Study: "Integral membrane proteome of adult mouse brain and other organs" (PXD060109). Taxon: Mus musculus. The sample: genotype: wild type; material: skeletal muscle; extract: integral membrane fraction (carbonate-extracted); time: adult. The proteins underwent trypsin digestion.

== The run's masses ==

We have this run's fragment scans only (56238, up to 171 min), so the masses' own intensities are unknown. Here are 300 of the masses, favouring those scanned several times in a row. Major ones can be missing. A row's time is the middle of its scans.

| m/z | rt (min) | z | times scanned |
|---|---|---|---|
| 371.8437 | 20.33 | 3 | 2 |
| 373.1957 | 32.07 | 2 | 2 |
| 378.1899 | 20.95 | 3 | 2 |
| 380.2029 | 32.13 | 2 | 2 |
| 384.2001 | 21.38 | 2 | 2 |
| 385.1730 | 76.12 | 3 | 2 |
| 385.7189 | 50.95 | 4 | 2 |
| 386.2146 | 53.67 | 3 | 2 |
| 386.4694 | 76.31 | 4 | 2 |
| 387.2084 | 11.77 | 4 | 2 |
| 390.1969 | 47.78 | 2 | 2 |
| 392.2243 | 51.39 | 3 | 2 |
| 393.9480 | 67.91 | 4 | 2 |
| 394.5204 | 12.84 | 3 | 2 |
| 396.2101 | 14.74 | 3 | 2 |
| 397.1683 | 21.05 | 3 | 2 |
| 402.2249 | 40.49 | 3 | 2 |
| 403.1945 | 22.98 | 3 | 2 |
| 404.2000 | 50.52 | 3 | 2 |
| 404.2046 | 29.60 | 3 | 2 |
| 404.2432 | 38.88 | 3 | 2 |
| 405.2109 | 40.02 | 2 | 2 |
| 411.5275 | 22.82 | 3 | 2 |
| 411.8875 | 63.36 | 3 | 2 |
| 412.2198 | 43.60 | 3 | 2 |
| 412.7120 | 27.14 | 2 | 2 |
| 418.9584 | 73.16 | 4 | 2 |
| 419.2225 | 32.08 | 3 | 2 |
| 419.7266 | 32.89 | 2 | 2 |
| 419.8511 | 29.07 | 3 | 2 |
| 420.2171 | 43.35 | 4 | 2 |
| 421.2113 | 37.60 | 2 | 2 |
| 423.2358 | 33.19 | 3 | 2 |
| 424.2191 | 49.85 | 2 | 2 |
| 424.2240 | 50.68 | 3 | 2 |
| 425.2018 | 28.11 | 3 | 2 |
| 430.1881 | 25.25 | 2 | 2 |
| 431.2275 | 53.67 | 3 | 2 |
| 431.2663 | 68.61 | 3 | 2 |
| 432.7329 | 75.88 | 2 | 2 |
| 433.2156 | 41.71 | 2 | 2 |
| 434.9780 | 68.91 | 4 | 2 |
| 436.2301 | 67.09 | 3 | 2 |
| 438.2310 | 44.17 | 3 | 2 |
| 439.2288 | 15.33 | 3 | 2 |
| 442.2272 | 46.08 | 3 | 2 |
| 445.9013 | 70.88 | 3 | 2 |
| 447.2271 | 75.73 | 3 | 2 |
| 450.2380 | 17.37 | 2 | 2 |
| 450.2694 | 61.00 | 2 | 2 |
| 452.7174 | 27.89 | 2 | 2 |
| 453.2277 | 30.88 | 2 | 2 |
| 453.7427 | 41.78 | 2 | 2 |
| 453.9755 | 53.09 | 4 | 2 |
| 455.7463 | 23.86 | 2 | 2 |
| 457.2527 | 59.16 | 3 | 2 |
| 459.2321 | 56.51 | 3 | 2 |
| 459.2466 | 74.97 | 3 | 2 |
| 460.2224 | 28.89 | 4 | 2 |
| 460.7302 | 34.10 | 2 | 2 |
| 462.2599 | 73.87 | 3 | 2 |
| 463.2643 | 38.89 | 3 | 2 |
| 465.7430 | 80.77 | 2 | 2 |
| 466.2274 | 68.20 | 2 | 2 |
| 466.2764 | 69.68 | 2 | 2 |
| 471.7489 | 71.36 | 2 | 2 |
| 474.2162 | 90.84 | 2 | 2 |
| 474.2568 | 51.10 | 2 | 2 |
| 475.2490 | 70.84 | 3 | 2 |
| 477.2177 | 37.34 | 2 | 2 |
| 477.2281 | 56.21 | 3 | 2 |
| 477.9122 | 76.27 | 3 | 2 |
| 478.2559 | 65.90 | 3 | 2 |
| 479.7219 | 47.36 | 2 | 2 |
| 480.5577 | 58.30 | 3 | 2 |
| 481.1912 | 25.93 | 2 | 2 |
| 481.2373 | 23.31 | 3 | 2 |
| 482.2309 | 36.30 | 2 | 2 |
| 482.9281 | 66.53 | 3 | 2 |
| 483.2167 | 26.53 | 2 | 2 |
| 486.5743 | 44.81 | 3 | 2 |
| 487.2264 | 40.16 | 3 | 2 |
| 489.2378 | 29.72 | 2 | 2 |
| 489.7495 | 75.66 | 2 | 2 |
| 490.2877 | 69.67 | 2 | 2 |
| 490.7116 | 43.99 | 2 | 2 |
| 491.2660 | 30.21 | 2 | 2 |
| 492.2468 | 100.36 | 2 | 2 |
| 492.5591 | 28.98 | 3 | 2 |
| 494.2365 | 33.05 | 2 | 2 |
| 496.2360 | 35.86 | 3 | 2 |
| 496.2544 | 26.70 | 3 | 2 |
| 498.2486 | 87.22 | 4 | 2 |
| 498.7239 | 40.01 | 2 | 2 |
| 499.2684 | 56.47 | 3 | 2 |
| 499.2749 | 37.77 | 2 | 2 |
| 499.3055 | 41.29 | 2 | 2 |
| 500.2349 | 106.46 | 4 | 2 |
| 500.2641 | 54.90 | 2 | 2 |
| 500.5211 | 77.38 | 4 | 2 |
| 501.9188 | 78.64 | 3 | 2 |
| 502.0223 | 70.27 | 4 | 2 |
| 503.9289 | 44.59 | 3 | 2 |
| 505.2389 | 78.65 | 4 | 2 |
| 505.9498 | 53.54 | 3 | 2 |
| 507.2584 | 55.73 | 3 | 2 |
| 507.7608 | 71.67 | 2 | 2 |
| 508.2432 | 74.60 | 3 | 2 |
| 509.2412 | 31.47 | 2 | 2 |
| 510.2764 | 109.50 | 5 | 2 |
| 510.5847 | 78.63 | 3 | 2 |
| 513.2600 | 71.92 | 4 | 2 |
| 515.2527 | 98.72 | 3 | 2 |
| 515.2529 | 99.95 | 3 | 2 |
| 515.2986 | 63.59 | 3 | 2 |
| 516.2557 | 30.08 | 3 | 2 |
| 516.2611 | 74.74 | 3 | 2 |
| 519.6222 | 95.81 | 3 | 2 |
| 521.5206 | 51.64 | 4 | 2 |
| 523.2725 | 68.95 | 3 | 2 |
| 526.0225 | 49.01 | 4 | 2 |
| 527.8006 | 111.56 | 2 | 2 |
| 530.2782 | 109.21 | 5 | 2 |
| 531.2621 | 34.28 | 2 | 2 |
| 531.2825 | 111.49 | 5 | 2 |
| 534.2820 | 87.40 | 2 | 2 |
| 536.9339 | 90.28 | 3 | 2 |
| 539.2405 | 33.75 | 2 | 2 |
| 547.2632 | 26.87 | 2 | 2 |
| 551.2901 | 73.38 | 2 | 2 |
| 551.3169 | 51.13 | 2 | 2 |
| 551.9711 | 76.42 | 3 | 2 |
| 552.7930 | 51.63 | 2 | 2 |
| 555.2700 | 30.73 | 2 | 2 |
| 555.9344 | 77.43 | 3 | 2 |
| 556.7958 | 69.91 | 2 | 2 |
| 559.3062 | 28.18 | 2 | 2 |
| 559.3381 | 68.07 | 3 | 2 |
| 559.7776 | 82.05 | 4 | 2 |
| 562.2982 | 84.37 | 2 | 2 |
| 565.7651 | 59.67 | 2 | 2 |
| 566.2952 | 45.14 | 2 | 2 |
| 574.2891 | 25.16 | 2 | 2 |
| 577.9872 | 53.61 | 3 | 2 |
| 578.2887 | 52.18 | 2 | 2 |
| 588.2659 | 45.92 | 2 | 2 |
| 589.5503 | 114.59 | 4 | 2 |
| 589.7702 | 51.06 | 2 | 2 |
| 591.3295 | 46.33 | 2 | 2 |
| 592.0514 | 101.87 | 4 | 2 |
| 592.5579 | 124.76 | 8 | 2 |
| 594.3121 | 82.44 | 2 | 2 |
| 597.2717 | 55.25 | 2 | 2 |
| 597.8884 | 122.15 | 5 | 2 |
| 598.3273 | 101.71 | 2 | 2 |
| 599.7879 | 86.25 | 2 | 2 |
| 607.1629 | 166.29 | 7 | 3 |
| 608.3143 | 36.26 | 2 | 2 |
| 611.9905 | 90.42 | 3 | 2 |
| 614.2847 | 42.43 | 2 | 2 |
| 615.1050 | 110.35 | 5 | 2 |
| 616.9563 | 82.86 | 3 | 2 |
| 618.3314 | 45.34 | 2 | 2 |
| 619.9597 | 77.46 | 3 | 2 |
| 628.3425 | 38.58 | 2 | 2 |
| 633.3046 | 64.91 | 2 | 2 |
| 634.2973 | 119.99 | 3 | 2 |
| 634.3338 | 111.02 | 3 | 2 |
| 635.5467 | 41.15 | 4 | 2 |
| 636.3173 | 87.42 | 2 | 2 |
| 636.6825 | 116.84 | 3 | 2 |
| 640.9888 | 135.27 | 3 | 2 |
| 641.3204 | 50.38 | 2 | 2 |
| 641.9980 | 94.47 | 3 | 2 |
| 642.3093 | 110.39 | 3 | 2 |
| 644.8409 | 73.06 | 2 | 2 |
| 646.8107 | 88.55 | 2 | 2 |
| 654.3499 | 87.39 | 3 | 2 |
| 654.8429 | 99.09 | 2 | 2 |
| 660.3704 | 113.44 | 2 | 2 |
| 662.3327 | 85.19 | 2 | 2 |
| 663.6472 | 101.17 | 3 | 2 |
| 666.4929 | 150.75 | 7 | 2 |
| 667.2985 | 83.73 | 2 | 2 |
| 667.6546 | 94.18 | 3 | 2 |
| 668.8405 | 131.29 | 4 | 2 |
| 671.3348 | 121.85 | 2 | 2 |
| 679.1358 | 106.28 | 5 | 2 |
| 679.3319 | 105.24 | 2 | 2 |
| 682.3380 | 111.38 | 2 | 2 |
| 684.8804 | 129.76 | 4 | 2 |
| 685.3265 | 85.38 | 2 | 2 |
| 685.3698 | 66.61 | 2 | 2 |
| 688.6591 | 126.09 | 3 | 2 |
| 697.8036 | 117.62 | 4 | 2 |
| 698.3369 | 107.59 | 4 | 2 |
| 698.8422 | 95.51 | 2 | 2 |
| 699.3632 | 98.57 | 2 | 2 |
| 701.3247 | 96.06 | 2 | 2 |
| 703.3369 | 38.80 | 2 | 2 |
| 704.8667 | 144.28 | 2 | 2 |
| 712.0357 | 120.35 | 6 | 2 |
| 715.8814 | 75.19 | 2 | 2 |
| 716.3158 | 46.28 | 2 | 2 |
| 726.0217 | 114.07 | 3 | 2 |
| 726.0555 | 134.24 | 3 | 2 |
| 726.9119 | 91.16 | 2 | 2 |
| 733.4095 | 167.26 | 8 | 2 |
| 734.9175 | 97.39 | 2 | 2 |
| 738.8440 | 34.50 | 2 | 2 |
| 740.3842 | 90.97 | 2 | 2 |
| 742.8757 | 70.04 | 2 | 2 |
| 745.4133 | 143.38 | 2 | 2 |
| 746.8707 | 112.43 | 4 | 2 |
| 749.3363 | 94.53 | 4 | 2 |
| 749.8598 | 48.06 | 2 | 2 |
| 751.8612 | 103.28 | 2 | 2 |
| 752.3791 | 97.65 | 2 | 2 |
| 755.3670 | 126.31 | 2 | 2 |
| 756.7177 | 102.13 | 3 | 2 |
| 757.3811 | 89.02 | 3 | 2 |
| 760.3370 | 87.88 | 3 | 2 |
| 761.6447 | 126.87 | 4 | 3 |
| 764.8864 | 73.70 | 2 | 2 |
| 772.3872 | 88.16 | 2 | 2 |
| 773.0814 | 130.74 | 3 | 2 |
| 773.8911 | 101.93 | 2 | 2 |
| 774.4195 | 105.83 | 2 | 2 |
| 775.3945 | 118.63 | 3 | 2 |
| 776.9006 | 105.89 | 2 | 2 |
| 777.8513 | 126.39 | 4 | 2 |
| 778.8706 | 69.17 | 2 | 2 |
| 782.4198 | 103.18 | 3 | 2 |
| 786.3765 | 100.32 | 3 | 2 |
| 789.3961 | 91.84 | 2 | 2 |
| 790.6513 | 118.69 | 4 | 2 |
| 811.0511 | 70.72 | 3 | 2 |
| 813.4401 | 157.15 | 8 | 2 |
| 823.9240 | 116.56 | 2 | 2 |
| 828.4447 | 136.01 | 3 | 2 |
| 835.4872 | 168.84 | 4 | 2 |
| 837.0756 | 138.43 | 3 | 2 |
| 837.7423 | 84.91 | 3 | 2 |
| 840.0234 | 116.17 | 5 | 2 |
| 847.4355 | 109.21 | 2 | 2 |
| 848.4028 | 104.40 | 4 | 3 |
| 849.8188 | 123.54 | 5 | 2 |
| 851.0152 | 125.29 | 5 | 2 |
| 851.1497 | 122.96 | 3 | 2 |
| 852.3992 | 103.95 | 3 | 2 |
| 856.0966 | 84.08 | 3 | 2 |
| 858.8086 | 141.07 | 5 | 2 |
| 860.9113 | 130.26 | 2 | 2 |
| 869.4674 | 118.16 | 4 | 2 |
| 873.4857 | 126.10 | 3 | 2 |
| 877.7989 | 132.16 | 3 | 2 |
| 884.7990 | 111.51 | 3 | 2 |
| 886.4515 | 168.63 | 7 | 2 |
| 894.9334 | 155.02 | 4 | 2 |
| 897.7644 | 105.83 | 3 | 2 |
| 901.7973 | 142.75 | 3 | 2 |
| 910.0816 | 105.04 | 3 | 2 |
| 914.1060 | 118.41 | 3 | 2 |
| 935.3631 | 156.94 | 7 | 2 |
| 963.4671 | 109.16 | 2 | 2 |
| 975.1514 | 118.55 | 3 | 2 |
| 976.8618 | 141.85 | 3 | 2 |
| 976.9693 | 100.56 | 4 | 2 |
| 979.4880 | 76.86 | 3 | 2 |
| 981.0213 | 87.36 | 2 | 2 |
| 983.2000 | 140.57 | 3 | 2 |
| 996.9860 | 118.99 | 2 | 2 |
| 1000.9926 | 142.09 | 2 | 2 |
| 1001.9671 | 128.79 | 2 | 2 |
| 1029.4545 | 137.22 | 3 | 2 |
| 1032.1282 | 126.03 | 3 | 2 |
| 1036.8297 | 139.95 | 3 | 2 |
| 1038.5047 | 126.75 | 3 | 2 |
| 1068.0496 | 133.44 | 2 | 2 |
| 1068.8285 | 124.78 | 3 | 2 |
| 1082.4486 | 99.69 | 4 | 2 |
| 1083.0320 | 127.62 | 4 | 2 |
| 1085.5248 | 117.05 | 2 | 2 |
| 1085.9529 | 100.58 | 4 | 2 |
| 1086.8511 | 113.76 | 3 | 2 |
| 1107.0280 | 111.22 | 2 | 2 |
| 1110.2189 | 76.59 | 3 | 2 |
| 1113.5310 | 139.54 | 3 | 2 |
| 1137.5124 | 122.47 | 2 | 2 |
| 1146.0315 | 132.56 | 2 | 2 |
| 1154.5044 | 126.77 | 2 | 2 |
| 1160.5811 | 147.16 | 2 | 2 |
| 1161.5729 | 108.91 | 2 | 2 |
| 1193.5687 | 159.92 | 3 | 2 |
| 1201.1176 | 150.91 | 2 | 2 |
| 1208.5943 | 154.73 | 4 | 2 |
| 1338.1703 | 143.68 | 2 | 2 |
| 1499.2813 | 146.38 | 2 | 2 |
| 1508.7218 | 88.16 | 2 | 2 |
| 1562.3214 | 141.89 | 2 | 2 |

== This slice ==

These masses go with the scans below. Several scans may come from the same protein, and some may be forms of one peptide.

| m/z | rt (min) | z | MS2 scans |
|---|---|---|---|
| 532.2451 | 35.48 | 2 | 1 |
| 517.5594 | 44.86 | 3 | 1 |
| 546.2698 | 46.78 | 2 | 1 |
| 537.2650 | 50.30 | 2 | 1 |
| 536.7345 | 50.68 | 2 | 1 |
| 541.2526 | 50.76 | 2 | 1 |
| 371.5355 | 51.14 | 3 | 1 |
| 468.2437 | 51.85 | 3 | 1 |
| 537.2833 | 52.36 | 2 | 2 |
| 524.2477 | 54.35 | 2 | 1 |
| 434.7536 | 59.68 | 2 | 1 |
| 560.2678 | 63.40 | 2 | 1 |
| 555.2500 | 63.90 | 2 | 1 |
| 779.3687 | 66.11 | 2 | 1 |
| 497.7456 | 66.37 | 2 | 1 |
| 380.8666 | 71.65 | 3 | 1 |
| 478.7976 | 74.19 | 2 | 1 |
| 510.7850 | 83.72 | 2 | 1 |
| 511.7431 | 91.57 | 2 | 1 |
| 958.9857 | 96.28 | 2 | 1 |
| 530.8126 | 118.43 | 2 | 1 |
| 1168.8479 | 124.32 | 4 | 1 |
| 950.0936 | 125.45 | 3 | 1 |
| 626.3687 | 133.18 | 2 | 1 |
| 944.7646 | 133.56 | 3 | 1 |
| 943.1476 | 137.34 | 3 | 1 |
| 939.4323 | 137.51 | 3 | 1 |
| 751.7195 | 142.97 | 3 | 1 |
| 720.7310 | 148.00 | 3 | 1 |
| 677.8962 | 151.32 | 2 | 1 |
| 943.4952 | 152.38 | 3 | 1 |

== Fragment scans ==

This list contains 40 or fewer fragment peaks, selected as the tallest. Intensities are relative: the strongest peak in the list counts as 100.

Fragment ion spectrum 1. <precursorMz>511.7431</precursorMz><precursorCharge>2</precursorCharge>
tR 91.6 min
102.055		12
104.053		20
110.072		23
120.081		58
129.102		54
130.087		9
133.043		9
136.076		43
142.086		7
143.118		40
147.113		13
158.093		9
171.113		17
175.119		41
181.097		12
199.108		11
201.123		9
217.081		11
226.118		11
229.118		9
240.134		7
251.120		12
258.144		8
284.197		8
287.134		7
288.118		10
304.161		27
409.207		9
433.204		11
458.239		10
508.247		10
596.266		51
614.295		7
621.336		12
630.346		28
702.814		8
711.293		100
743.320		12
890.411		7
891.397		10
Peak labels: 175.119: y1, 304.161: y2, 433.204: y3, 596.266: y4, 711.293: y5, 142.086: b1, 199.108: b2, 158.093: y1-17, 287.134: y2-17, 181.097: b2-18, 409.207: b4-18, 171.113: a2, 284.197: a3, 201.123: internal LD-28, 229.118: internal LD, 102.055: immonium E, 136.076: immonium Y
Suggested sequence: [+27.9949]-LGLDYEER
Match confidence: highly likely
Source protein: Prohibitin-2 (Phb2, O35129)

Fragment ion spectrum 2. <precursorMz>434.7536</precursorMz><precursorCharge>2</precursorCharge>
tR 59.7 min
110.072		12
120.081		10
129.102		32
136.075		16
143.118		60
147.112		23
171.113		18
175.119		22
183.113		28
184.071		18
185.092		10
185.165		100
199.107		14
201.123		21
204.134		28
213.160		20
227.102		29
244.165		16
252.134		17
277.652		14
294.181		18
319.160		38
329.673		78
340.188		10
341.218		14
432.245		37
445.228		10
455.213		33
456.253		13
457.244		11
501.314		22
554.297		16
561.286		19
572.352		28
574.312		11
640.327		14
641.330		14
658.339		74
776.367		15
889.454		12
Peak labels: nothing assigned
Suggested sequence: not identified

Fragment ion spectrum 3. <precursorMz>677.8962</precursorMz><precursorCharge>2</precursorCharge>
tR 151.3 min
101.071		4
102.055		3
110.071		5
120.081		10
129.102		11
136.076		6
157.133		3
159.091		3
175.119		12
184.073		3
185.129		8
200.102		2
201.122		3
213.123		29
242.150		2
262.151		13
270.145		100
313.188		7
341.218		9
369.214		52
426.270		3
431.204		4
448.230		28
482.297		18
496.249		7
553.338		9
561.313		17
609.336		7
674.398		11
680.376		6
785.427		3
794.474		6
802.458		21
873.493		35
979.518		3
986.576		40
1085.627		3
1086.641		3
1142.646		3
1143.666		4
Peak labels: 175.119: y1, 262.151: y2, 448.230: y3, 561.313: y4, 674.398: y5, 802.458: y6, 873.493: y7, 986.576: y8, 213.123: b2, 270.145: b3, 369.214: b4, 482.297: b5, 553.338: b6, 794.474: b8, 431.204: y3-17, 785.427: y6-17, 185.129: a2, 242.150: a3, 341.218: a4, 200.102: internal AQ, 313.188: internal LAQ, 426.270: internal LAQL, 101.071: immonium Q, 159.091: immonium W
Suggested sequence: [+27.9949]-ALGVLAQLIWSR
Match confidence: highly likely
Source protein: Citrate synthase, mitochondrial (Cs, Q9CZU6)

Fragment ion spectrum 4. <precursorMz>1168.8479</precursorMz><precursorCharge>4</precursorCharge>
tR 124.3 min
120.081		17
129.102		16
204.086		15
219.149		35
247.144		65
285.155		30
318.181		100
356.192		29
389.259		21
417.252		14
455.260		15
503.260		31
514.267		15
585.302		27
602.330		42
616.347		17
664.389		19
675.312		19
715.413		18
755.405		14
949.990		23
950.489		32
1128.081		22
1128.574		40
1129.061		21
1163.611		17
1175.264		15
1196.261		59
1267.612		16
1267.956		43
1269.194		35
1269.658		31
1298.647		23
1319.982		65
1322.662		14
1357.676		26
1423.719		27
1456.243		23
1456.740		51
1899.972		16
Peak labels: nothing assigned
Suggested sequence: unassigned

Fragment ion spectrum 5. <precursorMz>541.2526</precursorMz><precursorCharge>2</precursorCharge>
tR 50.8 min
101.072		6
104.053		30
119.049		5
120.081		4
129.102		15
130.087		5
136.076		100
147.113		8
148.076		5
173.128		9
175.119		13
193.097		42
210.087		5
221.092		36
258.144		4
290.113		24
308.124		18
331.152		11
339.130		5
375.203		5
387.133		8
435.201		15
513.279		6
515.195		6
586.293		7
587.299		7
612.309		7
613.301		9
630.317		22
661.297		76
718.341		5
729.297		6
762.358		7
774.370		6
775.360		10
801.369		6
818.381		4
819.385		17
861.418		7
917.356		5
Peak labels: 147.113: y1, 435.201: y3, 661.297: y5, 331.152: y5^2, 861.418: y7, 221.092: b2, 308.124: b3, 129.102: y1-18, 130.087: y1-17, 258.144: y2-17, 290.113: b3-18, 193.097: a2, 387.133: internal PEC[+57.0215], 515.195: internal PEC[+57.0215]Q, 101.072: immonium Q, 136.076: immonium Y
Suggested sequence: GYSIPEC[+57.0215]QK
Match confidence: almost certain
Source protein: Citrate synthase, mitochondrial (Cs, Q9CZU6)

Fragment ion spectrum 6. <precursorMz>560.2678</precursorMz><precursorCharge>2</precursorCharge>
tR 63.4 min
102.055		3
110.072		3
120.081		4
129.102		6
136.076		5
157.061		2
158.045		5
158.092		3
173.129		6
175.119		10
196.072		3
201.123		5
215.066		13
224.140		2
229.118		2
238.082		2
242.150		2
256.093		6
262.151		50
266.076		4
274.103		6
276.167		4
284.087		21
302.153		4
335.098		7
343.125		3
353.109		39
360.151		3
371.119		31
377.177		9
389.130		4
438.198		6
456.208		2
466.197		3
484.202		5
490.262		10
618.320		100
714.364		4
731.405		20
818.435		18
Peak labels: 175.119: y1, 262.151: y2, 377.177: y3, 490.262: y4, 618.320: y6, 731.405: y7, 818.435: y8, 158.045: b1, 215.066: b2, 389.130: b4, 158.092: y1-17, 360.151: y3-17, 284.087: b3-18, 371.119: b4-18, 484.202: b5-18, 274.103: a3, 173.129: internal SI-28, 201.123: internal SI, 229.118: internal ID, 242.150: internal IGA, 102.055: immonium E
Suggested sequence: [+27.9949]-EGSSIGAIDSR
Match confidence: highly likely
Source protein: Citrate synthase, mitochondrial (Cs, Q9CZU6)

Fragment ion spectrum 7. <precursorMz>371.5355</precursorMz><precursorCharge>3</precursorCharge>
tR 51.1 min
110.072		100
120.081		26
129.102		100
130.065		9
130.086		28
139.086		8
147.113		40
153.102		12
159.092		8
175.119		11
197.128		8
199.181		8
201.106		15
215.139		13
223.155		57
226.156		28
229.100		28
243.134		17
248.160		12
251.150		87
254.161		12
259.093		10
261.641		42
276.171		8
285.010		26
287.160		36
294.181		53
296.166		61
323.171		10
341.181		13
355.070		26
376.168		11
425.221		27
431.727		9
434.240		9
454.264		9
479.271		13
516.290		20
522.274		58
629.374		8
Peak labels: 147.113: y1, 294.181: y2, 425.221: y3, 522.274: y4, 261.641: y4^2, 431.727: y7^2, 251.150: b2, 296.166: b5^2, 129.102: y1-18, 130.086: y1-17, 276.171: y2-18, 287.160: b5-18^2, 223.155: a2, 201.106: internal PM-28, 226.156: internal PK, 229.100: internal PM, 341.181: internal PKD, 376.168: internal PMF, 454.264: internal LPKD, 110.072: immonium H, 120.081: immonium F
Suggested sequence: HLPKDPMFK
Match confidence: almost certain
Source protein: Citrate synthase, mitochondrial (Cs, Q9CZU6)

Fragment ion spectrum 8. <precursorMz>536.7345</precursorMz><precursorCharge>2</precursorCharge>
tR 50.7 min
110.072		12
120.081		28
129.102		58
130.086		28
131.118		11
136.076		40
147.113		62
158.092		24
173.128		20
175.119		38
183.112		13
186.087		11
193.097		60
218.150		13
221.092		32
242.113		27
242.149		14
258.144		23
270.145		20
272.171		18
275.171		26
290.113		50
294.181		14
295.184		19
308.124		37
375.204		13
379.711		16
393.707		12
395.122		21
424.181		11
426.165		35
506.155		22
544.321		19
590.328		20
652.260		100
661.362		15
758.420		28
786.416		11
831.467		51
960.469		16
Compared with scan 5, the neutral mass is about 9.04 Da lighter. Recurring here: scan 5's b2, b3 and y1. Moved by the same mass: scan 5's y3 to 426.165, y5 to 652.260.
Peak labels: 147.113: y1, 275.171: y2, 426.165: y3, 652.260: y5, 221.092: b2, 308.124: b3, 129.102: y1-18, 130.086: y1-17, 258.144: y2-17, 290.113: b3-18, 193.097: a2, 506.155: internal PEC[+47.9847]Q, 136.076: immonium Y
Suggested sequence: GYSIPEC[+47.9847]QK
Match confidence: highly likely
Source protein: Citrate synthase, mitochondrial (Cs, Q9CZU6)

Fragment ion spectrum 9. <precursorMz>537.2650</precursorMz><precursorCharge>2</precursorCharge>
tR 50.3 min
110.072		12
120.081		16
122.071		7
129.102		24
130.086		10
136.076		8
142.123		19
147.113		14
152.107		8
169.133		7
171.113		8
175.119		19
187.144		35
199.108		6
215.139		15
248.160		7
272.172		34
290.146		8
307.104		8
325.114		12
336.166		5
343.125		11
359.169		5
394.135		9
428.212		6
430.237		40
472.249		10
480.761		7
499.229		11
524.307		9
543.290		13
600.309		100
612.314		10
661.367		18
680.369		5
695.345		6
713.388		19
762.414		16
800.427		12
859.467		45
Peak labels: 175.119: y1, 359.169: y3, 472.249: y4, 543.290: y5, 600.309: y6, 713.388: y7, 800.427: y8, 343.125: b4-18
Suggested sequence: EGSSIGAID[-18.0106]SR
Match confidence: more likely than not
Could also be: EGSSIGAIDS[-18.0106]R - less likely
Positional isomers that this scan does not fully resolve.
Source protein: Citrate synthase, mitochondrial (Cs, Q9CZU6)

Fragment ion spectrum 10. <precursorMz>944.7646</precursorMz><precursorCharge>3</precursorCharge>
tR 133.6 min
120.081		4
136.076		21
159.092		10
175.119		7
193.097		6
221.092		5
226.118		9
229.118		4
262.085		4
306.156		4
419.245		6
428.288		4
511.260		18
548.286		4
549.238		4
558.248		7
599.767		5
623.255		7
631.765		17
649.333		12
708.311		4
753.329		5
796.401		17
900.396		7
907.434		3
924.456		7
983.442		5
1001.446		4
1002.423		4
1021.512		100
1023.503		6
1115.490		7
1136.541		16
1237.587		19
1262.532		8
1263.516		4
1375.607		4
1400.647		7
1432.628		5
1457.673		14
Peak labels: 175.119: y1, 306.156: y2, 419.245: y3, 548.286: y4, 649.333: y5, 796.401: y6, 924.456: y7, 1021.512: y8, 511.260: y8^2, 1136.541: y9, 1237.587: y10, 1400.647: y11, 1457.673: y12, 229.118: b2, 753.329: b6, 900.396: b7, 1001.446: b8, 1115.490: b9, 558.248: b9^2, 1262.532: b10, 631.765: b10^2, 1375.607: b11, 1432.628: b12, 907.434: y7-17, 983.442: b8-18, 549.238: b9-18^2, 623.255: b10-17^2, 708.311: b12-17^2, 193.097: internal GY-28, 221.092: internal GY, 226.118: internal PQ, 262.085: internal NM[+15.9949], 120.081: immonium F, 136.076: immonium Y, 159.092: immonium W
Suggested sequence: LDWSHNFTNM[+15.9949]LGYTDPQFTELMR
Match confidence: almost certain
Source protein: Citrate synthase, mitochondrial (Cs, Q9CZU6)

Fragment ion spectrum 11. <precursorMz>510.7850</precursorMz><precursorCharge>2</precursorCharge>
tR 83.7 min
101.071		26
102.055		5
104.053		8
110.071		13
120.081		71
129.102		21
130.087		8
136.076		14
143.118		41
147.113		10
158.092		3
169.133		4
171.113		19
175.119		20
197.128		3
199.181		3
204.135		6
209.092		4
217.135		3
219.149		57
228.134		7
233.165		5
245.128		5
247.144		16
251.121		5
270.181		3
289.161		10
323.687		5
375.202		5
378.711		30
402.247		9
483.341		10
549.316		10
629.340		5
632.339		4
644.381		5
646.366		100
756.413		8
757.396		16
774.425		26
Peak labels: 175.119: y1, 289.161: y2, 402.247: y3, 549.316: y4, 646.366: y5, 323.687: y5^2, 774.425: y6, 247.144: b2, 375.202: b3, 158.092: y1-17, 629.340: y5-17, 757.396: y6-17, 219.149: a2, 217.135: internal PF-28, 228.134: internal VQ, 245.128: internal PF, 101.071: immonium Q, 120.081: immonium F
Suggested sequence: FVQPFLNR
Match confidence: almost certain
Source protein: GPI-anchor transamidase component PIGS (Pigs, Q6PD26)

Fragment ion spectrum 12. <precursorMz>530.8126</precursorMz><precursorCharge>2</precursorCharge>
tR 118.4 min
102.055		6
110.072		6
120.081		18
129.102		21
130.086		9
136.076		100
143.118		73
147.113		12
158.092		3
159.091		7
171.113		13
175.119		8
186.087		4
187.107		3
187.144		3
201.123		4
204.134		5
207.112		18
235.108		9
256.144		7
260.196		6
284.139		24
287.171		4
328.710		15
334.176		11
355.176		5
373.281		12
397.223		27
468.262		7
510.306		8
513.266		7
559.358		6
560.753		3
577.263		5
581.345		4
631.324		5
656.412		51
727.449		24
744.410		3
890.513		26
Peak labels: 147.113: y1, 260.196: y2, 373.281: y3, 559.358: y4, 656.412: y5, 328.710: y5^2, 727.449: y6, 890.513: y7, 171.113: b2, 334.176: b3, 129.102: y1-18, 130.086: y1-17, 143.118: a2, 207.112: internal YA-28, 235.108: internal YA, 256.144: internal PW-28, 284.139: internal PW, 355.176: internal APW, 397.223: internal PWL, 468.262: internal APWL, 510.306: internal PWLL, 136.076: immonium Y, 159.091: immonium W
Suggested sequence: GLYAPWLLK
Match confidence: almost certain
Source protein: Major facilitator superfamily domain-containing protein 3 (Mfsd3, Q5U419)

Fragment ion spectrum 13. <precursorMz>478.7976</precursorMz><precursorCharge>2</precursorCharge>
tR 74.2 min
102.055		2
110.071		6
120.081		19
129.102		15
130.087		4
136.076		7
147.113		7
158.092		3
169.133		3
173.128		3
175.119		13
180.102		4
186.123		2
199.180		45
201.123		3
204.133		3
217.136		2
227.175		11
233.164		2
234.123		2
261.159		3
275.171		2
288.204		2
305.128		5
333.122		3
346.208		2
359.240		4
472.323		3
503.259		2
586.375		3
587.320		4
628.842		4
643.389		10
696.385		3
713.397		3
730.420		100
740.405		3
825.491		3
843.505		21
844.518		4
Peak labels: 175.119: y1, 288.204: y2, 359.240: y3, 472.323: y4, 643.389: y6, 730.420: y7, 843.505: y8, 227.175: b2, 158.092: y1-17, 713.397: y7-17, 825.491: y8-18, 199.180: a2, 173.128: internal LS-28, 201.123: internal LS
Suggested sequence: ILSGNLALR
Match confidence: almost certain
Source protein: Transmembrane protein 177 (Tmem177, Q8BPE4)

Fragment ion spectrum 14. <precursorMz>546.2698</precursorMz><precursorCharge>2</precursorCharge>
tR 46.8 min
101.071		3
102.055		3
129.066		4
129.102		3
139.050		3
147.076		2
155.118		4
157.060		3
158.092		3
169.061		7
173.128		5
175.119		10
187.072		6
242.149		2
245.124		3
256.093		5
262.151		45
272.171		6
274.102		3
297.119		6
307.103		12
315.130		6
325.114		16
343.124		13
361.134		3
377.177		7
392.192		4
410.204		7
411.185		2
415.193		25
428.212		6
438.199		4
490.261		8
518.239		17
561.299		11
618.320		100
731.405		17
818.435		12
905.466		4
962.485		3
Compared with scan 6, the neutral mass is about 28.00 Da lighter. The peaks in common include scan 6's y1, y2, y3, y4, y6, y7 and y8. Moved by the same mass: that scan's b2 to 187.072, b4 to 361.134.
Peak labels: 175.119: y1, 262.151: y2, 377.177: y3, 490.261: y4, 561.299: y5, 618.320: y6, 731.405: y7, 818.435: y8, 905.466: y9, 962.485: y10, 187.072: b2, 274.102: b3, 361.134: b4, 158.092: y1-17, 245.124: y2-17, 169.061: b2-18, 256.093: b3-18, 343.124: b4-18, 102.055: a1, 101.071: internal GA-28, 129.066: internal GA, 242.149: internal IGA
Suggested sequence: EGSSIGAIDSR
Match confidence: almost certain
Source protein: Citrate synthase, mitochondrial (Cs, Q9CZU6)

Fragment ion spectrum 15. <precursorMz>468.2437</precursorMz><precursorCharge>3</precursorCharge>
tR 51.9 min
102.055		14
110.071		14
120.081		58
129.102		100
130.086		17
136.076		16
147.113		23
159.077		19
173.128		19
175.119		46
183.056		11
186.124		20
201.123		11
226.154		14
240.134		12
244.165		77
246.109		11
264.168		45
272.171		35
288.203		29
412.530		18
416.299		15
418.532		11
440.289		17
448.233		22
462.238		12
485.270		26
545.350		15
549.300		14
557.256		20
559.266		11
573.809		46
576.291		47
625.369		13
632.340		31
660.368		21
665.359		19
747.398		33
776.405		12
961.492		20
Peak labels: 175.119: y1, 288.203: y2, 416.299: y3, 660.368: y5, 747.398: y6, 961.492: y8, 573.809: y10^2, 557.256: b5, 264.168: y4-18^2, 462.238: parent-18^3, 102.055: immonium E
Suggested sequence: [+27.9949]-EVGKDVSDEKLR
Match confidence: more likely than not
Source protein: Citrate synthase, mitochondrial (Cs, Q9CZU6), if the peptide is right

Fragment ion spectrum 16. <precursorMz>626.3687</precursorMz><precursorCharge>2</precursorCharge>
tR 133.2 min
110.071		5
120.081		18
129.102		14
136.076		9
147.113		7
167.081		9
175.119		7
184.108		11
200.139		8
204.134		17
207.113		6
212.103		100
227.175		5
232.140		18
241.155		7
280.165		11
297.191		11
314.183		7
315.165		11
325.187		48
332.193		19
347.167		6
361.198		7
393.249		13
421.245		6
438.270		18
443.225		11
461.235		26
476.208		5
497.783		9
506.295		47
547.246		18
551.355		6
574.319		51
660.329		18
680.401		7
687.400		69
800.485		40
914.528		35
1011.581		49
Peak labels: 147.113: y1, 204.134: y2, 332.193: y3, 461.235: y4, 574.319: y5, 687.400: y6, 800.485: y7, 914.528: y8, 1011.581: y9, 506.295: y9^2, 241.155: b2, 129.102: y1-18, 314.183: y3-18, 315.165: y3-17, 443.225: y4-18, 497.783: y9-17^2, 184.108: internal PN-28, 212.103: internal PN, 227.175: internal IL, 325.187: internal PNI, 438.270: internal PNIL, 551.355: internal PNILL, 680.401: internal PNILLE
Suggested sequence: [+27.9949]-IVPNILLEQGK
Match confidence: highly likely
Source protein: Citrate synthase, mitochondrial (Cs, Q9CZU6)

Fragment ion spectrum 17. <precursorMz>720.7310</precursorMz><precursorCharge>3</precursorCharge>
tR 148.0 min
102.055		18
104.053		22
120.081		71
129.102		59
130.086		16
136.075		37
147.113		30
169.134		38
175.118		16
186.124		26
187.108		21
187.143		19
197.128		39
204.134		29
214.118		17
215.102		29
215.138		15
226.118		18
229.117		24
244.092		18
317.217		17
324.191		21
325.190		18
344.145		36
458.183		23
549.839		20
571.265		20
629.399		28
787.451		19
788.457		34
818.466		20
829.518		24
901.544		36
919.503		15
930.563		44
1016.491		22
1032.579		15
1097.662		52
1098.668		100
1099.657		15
Peak labels: 147.113: y1, 204.134: y2, 317.217: y3, 629.399: y6, 829.518: y8, 930.563: y9, 215.102: b2, 344.145: b3, 458.183: b4, 1016.491: b10, 129.102: y1-18, 130.086: y1-17, 186.124: y2-18, 187.108: a2, 102.055: immonium E
Suggested sequence: [+27.9949]-SVENLATATTTLTSLAQLLGK
Match confidence: more likely than not
Could also be: S[+27.9949]VENLATATTTLTSLAQLLGK - less likely
Positional isomers that this scan does not fully resolve.
Source protein: GPI-anchor transamidase component PIGS (Pigs, Q6PD26)

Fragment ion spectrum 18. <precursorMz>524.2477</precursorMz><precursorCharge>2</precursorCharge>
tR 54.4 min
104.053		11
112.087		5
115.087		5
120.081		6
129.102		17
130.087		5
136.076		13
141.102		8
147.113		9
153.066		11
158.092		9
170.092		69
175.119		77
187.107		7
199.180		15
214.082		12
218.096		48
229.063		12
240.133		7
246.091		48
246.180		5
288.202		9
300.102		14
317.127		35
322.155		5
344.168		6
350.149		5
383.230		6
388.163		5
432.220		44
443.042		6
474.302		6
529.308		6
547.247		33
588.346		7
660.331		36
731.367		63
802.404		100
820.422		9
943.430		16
Peak labels: 175.119: y1, 432.220: y4, 547.247: y5, 660.331: y6, 731.367: y7, 802.404: y8, 246.091: b2, 317.127: b3, 388.163: b4, 158.092: y1-17, 322.155: y6-17^2, 229.063: b2-17, 300.102: b3-17, 218.096: a2, 104.053: immonium M, 112.087: immonium R-17
Suggested sequence: NMAALDAADR
Match confidence: almost certain
Source protein: CDP-diacylglycerol--inositol 3-phosphatidyltransferase (Cdipt, Q8VDP6)

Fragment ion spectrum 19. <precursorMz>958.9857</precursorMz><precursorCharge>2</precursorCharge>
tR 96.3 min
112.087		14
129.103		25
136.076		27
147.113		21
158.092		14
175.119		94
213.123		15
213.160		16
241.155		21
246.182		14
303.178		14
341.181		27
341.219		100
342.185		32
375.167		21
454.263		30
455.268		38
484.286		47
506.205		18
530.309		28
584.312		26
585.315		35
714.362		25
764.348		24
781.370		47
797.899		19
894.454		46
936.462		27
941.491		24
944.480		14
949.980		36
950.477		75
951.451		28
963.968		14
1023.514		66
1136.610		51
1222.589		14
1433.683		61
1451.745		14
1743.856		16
Peak labels: 175.119: y1, 303.178: y2, 781.370: y6, 894.454: y7, 1222.589: y10, 1433.683: y12, 241.155: b2, 484.286: b4, 1023.514: b9, 1136.610: b10, 1451.745: b13, 158.092: y1-17, 764.348: y6-17, 213.160: a2, 949.980: parent-18^2, 950.477: parent-17^2, 112.087: immonium R-17, 136.076: immonium Y
Suggested sequence: [+27.9949]-VLSRPNAQELPSMYQR
Match confidence: more likely than not
Could also be: VLS[+27.9949]RPNAQELPSMYQR - less likely
Positional isomers that this scan does not fully resolve.
Source protein: Prohibitin-2 (Phb2, O35129)

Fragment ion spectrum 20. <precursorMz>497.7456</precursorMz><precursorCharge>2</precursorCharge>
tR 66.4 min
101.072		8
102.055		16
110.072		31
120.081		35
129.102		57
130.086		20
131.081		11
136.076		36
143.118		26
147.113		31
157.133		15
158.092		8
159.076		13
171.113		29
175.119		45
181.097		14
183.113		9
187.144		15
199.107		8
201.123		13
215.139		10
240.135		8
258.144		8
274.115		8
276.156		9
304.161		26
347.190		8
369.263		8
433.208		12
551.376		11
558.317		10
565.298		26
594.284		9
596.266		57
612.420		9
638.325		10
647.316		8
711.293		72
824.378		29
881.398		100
Relative to scan 1, the neutral mass is about 28.00 Da lighter. Recurring here: that scan's y1, y2, y3, y4 and y5. Moved by the same mass: that scan's b2 to 171.113.
Peak labels: 175.119: y1, 304.161: y2, 433.208: y3, 596.266: y4, 711.293: y5, 824.378: y6, 881.398: y7, 171.113: b2, 158.092: y1-17, 143.118: a2, 102.055: immonium E, 136.076: immonium Y
Suggested sequence: LGLDYEER
Match confidence: almost certain
Source protein: Prohibitin-2 (Phb2, O35129)

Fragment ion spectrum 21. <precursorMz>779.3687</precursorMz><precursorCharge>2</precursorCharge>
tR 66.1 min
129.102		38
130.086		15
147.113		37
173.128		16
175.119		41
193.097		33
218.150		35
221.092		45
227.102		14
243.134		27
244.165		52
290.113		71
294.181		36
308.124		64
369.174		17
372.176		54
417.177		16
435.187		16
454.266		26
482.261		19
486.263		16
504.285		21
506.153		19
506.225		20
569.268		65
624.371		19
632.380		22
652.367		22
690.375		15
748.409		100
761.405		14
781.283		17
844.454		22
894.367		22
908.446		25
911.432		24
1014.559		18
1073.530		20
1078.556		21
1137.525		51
Relative to scan 8, this peptide measures about 485.27 Da heavier. Shared peaks include that scan's b2, b3 and y1. Moved by the same mass: scan 8's y3 to 911.432 (y7 here), y5 to 1137.525 (y9 here).
Peak labels: 147.113: y1, 244.165: y2, 504.285: y4, 632.380: y5, 911.432: y7, 1137.525: y9, 569.268: y9^2, 221.092: b2, 308.124: b3, 129.102: y1-18, 130.086: y1-17, 1073.530: y9-64, 290.113: b3-18, 193.097: a2, 227.102: internal PE, 506.153: internal PEC[+47.9847]Q, 781.283: internal PEC[+47.9847]QKM[+15.9949]
Suggested sequence: GYSIPEC[+47.9847]QKM[+15.9949]LPK
Match confidence: highly likely
Source protein: Citrate synthase, mitochondrial (Cs, Q9CZU6)

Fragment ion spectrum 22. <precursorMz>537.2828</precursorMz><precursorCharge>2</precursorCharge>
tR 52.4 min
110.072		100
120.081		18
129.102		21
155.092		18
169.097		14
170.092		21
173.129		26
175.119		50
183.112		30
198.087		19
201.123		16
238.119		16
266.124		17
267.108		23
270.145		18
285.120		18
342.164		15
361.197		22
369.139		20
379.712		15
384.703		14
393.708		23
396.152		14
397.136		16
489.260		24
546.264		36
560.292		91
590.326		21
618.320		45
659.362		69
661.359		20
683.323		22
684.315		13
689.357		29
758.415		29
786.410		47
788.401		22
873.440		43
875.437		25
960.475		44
Peak labels: 175.119: y1, 618.320: y5, 689.357: y6, 786.410: y7, 393.708: y7^2, 873.440: y8, 960.475: y9, 201.123: b2, 384.703: y7-18^2, 183.112: b2-18, 270.145: b3-18, 173.129: a2
Suggested sequence: LSSPATLNS[+27.9949]R
Match confidence: about even
Could also be: LSSPAT[+27.9949]LNSR - less likely
Positional isomers that this scan does not fully resolve.
Source protein: Trypsin (P00761, Sus scrofa), a common contaminant

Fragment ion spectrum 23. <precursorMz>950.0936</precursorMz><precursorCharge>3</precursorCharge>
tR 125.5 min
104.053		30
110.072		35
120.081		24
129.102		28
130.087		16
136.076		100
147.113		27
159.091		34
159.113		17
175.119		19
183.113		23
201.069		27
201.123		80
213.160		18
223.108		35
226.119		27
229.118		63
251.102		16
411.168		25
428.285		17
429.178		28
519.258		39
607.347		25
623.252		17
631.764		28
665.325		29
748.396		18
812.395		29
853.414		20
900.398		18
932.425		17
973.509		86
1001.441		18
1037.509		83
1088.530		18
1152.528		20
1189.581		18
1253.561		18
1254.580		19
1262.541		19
Against scan 10, the neutral mass is about 15.99 Da heavier. Shared peaks include that scan's b2, b7, b8, b10, b10^2 and y1. Shifted by that mass, divided by the ion's charge: that scan's y5 to 665.325, y6 to 812.395, y8 to 1037.509, y8^2 to 519.258, y9 to 1152.528.
Peak labels: 175.119: y1, 665.325: y5, 812.395: y6, 1037.509: y8, 519.258: y8^2, 1152.528: y9, 1253.561: y10, 229.118: b2, 900.398: b7, 1001.441: b8, 1262.541: b10, 631.764: b10^2, 748.396: y6-64, 973.509: y8-64, 1088.530: y9-64, 1189.581: y10-64, 623.252: b10-17^2, 201.123: a2, 226.119: internal PQ, 104.053: immonium M, 110.072: immonium H, 120.081: immonium F, 136.076: immonium Y, 159.091: immonium W
Suggested sequence: LDWSHNFTNM[+15.9949]LGYTDPQFTELM[+15.9949]R
Match confidence: highly likely
Source protein: Citrate synthase, mitochondrial (Cs, Q9CZU6)

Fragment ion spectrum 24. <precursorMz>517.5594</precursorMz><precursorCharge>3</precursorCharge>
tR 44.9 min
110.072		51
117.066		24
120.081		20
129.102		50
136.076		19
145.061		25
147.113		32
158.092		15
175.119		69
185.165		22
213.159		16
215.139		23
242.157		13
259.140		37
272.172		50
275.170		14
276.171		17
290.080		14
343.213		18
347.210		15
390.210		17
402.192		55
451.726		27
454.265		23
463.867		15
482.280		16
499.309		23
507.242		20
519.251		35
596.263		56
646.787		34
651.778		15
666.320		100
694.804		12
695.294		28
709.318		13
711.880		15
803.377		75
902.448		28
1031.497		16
Peak labels: 175.119: y1, 390.210: y3, 519.251: y4, 666.320: y5, 803.377: y6, 402.192: y6^2, 902.448: y7, 451.726: y7^2, 1031.497: y8, 596.263: y9^2, 646.787: y10^2, 145.061: b2, 158.092: y1-17, 259.140: y2-17, 507.242: y8-18^2, 694.804: y11-18^2, 695.294: y11-17^2, 117.066: a2, 290.080: internal C[+57.0215]E, 110.072: immonium H, 120.081: immonium F
Suggested sequence: GSNTC[+57.0215]EVHFENTR
Match confidence: almost certain
Source protein: Complex I assembly factor ACAD9, mitochondrial (Acad9, Q8JZN5)

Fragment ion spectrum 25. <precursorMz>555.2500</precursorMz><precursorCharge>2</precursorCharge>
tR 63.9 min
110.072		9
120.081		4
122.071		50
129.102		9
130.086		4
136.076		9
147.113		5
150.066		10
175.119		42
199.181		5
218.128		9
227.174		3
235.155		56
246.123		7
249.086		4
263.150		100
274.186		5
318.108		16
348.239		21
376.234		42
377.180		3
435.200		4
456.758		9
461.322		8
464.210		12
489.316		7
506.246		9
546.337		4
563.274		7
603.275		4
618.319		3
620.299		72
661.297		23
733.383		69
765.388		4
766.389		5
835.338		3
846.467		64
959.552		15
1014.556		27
Peak labels: 147.113: y1, 435.200: y3, 661.297: y5, 249.086: b2, 835.338: b7, 129.102: y1-18, 130.086: y1-17, 318.108: b3-18, 136.076: immonium Y
Suggested sequence: [+27.9949]-GYSIPEC[+57.0215]QK
Match confidence: less likely
Source protein: Citrate synthase, mitochondrial (Cs, Q9CZU6), if the peptide is right

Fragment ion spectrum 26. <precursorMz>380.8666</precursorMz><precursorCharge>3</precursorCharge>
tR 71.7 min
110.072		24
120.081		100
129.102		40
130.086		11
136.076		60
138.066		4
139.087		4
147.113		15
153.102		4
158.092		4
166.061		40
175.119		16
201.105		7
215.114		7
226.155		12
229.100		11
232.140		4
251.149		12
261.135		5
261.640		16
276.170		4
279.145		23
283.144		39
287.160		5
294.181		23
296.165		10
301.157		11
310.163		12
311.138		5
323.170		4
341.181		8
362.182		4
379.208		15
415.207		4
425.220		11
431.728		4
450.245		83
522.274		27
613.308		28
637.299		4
Compared with scan 7, the neutral mass is about 27.99 Da heavier. Shared peaks include scan 7's y1, y2, y3, y4, y4^2 and y7^2. Moved by the same mass, divided by the ion's charge: that scan's b2 to 279.145, b5^2 to 310.163.
Peak labels: 147.113: y1, 294.181: y2, 425.220: y3, 522.274: y4, 261.640: y4^2, 637.299: y5, 431.728: y7^2, 166.061: b1, 279.145: b2, 310.163: b5^2, 129.102: y1-18, 130.086: y1-17, 276.170: y2-18, 261.135: b2-18, 301.157: b5-18^2, 415.207: b7-18^2, 138.066: a1, 251.149: a2, 201.105: internal PM-28, 226.155: internal PK, 229.100: internal PM, 341.181: internal PKD, 110.072: immonium H, 120.081: immonium F
Suggested sequence: [+27.9949]-HLPKDPMFK
Match confidence: highly likely
Source protein: Citrate synthase, mitochondrial (Cs, Q9CZU6)

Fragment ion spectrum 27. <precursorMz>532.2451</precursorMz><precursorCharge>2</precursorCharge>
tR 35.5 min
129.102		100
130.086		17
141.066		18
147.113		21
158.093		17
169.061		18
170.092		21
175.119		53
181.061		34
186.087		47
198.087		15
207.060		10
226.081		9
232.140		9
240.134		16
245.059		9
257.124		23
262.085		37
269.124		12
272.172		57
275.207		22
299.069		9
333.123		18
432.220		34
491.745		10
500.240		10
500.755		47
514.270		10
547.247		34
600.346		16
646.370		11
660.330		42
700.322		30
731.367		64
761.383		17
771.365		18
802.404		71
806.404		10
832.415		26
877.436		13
Against scan 18, the neutral mass is about 15.99 Da heavier. Recurring here: scan 18's y1, y4, y5, y6, y7 and y8. Shifted by that mass: that scan's b2 to 262.085, b3 to 333.123.
Peak labels: 175.119: y1, 432.220: y4, 547.247: y5, 660.330: y6, 731.367: y7, 802.404: y8, 262.085: b2, 333.123: b3, 158.093: y1-17, 198.087: b2-64, 245.059: b2-17, 269.124: b3-64
Suggested sequence: NM[+15.9949]AALDAADR
Match confidence: almost certain
Source protein: CDP-diacylglycerol--inositol 3-phosphatidyltransferase (Cdipt, Q8VDP6)

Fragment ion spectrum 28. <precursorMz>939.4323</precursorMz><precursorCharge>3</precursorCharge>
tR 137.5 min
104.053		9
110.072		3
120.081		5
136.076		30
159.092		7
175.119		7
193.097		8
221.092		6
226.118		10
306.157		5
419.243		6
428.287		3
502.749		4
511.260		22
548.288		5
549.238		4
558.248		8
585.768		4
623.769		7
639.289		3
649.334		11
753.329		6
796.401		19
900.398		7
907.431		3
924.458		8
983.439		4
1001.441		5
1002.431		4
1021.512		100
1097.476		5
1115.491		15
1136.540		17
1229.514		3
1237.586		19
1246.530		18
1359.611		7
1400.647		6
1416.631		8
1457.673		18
Compared with scan 10, this peptide measures about 16.00 Da lighter. Shared peaks include that scan's y6, y7, y8, y8^2, y9, y10, y11 and y12. Moved by the same mass, divided by the ion's charge: that scan's b10 to 1246.530, b10^2 to 623.769, b11 to 1359.611, b12 to 1416.631.
Peak labels: 175.119: y1, 306.157: y2, 419.243: y3, 548.288: y4, 649.334: y5, 796.401: y6, 924.458: y7, 1021.512: y8, 511.260: y8^2, 1136.540: y9, 1237.586: y10, 1400.647: y11, 1457.673: y12, 639.289: b5, 753.329: b6, 900.398: b7, 1001.441: b8, 1115.491: b9, 558.248: b9^2, 1246.530: b10, 623.769: b10^2, 1359.611: b11, 1416.631: b12, 907.431: y7-17, 502.749: y8-17^2, 983.439: b8-18, 1097.476: b9-18, 549.238: b9-18^2, 1229.514: b10-17, 1002.431: b17-17^2, 193.097: internal GY-28, 221.092: internal GY, 226.118: internal PQ, 104.053: immonium M, 110.072: immonium H, 120.081: immonium F, 136.076: immonium Y, 159.092: immonium W
Suggested sequence: LDWSHNFTNMLGYTDPQFTELMR
Match confidence: almost certain
Source protein: Citrate synthase, mitochondrial (Cs, Q9CZU6)

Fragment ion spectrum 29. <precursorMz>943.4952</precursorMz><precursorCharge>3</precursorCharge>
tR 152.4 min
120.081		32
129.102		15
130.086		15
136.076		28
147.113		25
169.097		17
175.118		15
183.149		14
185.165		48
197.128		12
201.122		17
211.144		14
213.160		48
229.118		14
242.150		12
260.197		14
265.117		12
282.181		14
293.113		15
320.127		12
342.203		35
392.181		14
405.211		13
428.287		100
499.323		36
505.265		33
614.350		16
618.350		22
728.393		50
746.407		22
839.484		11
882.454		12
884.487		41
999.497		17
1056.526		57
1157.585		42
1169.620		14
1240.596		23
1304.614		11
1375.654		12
Peak labels: nothing assigned
Suggested sequence: unassigned
Seems to contain ions of: IVEYLQSYDEITAM[+15.9949]TGDGVNDAPALK, charge 3, m/z 943.79; its peaks: 147.113: y1, 213.160: b2, 260.197: y2, 342.203: b3, 428.287: y4, 499.323: y5, 505.265: b4, 614.350: y6, 618.350: b5, 728.393: y7, 746.407: b6, 884.487: y9, 1056.526: y11, 1157.585: y12, 1304.614: y13, 1375.654: y14

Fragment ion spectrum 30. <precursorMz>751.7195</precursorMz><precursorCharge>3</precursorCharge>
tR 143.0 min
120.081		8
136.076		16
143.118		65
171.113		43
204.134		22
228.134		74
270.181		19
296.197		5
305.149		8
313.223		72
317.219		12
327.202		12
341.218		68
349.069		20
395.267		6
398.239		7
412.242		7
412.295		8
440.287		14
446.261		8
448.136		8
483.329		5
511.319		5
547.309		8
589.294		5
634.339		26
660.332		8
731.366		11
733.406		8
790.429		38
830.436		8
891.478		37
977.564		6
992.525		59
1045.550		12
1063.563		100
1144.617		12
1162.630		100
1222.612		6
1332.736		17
Peak labels: nothing assigned
Suggested sequence: no confident match

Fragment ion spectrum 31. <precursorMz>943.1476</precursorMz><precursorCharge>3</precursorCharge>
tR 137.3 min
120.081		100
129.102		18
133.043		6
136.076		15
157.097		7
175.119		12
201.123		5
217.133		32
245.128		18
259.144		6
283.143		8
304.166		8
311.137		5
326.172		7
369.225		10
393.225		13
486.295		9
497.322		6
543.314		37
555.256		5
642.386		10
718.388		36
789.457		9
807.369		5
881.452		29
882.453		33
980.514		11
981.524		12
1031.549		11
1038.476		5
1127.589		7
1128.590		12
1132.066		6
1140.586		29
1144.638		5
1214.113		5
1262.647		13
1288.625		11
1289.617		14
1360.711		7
Peak labels: 486.295: y4, 543.314: y5, 642.386: y6, 789.457: y7, 1031.549: y9, 1144.638: y10, 1360.711: y12, 1140.586: y20^2, 1214.113: y21^2, 1262.647: y22^2, 157.097: b2, 304.166: b3, 1132.066: y20-17^2, 129.102: a2, 201.123: internal LS, 217.133: internal FP-28, 245.128: internal FP, 326.172: internal PEV, 120.081: immonium F
Suggested sequence: GVFPFPEVSQHELSEINQFVGPLEK
Match confidence: highly likely
Source protein: Complex I assembly factor ACAD9, mitochondrial (Acad9, Q8JZN5)

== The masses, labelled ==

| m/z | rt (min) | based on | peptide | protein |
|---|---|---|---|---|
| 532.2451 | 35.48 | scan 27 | NM[+15.9949]AALDAADR | Cdipt |
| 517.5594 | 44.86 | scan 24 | GSNTC[+57.0215]EVHFENTR | Acad9 |
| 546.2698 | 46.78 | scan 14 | EGSSIGAIDSR | Cs |
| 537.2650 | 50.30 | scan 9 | EGSSIGAID[-18.0106]SR (site uncertain) | Cs |
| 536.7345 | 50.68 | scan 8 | GYSIPEC[+47.9847]QK | Cs |
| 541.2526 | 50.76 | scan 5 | GYSIPEC[+57.0215]QK | Cs |
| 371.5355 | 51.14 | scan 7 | HLPKDPMFK | Cs |
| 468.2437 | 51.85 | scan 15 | [+27.9949]-EVGKDVSDEKLR (uncertain) | Cs, if the peptide is right |
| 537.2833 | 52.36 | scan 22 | LSSPATLNS[+27.9949]R (site uncertain) | Trypsin (P00761) of Sus scrofa, a contaminant |
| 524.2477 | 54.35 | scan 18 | NMAALDAADR | Cdipt |
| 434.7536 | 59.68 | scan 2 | unknown | - |
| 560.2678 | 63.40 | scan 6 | [+27.9949]-EGSSIGAIDSR | Cs |
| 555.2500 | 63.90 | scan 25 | [+27.9949]-GYSIPEC[+57.0215]QK (only a guess) | Cs, if the peptide is right |
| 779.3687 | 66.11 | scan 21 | GYSIPEC[+47.9847]QKM[+15.9949]LPK | Cs |
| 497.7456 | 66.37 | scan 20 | LGLDYEER | Phb2 |
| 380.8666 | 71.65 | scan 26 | [+27.9949]-HLPKDPMFK | Cs |
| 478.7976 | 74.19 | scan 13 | ILSGNLALR | Tmem177 |
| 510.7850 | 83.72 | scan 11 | FVQPFLNR | Pigs |
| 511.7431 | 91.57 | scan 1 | [+27.9949]-LGLDYEER | Phb2 |
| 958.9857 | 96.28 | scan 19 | [+27.9949]-VLSRPNAQELPSMYQR (site uncertain) | Phb2 |
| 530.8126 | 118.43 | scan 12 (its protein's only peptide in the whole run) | GLYAPWLLK | Mfsd3 (rests on one peptide) |
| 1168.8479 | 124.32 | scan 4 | unknown | - |
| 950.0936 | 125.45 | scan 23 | LDWSHNFTNM[+15.9949]LGYTDPQFTELM[+15.9949]R | Cs |
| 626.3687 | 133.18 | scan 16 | [+27.9949]-IVPNILLEQGK | Cs |
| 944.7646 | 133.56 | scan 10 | LDWSHNFTNM[+15.9949]LGYTDPQFTELMR | Cs |
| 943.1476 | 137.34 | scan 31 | GVFPFPEVSQHELSEINQFVGPLEK | Acad9 |
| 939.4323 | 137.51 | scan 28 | LDWSHNFTNMLGYTDPQFTELMR | Cs |
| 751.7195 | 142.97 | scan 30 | unknown | - |
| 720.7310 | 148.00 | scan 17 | [+27.9949]-SVENLATATTTLTSLAQLLGK (site uncertain) | Pigs |
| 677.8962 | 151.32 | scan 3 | [+27.9949]-ALGVLAQLIWSR | Cs |
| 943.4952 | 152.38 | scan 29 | unknown | - |

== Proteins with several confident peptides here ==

- Scans 1, 19 and 20: 2 peptides of Prohibitin-2 (Phb2, O35129). These scans cover residues 108-131 of its 299 residues.
- Scans 3, 5, 6, 7, 8, 9, 10, 14, 16, 21, 23, 26 and 28: 7 peptides of Citrate synthase, mitochondrial (Cs, Q9CZU6). These scans cover residues 95-107, 223-256, 367-375, 383-393 and 429-440 of its 464 residues. Scans 15 and 25 may belong here too.
- Scans 11 and 17: 2 peptides of GPI-anchor transamidase component PIGS (Pigs, Q6PD26). These scans cover residues 254-261 and 431-451 of its 555 residues.
- Scans 24 and 31: 2 peptides of Complex I assembly factor ACAD9, mitochondrial (Acad9, Q8JZN5). These scans cover residues 56-80 and 271-283 of its 625 residues.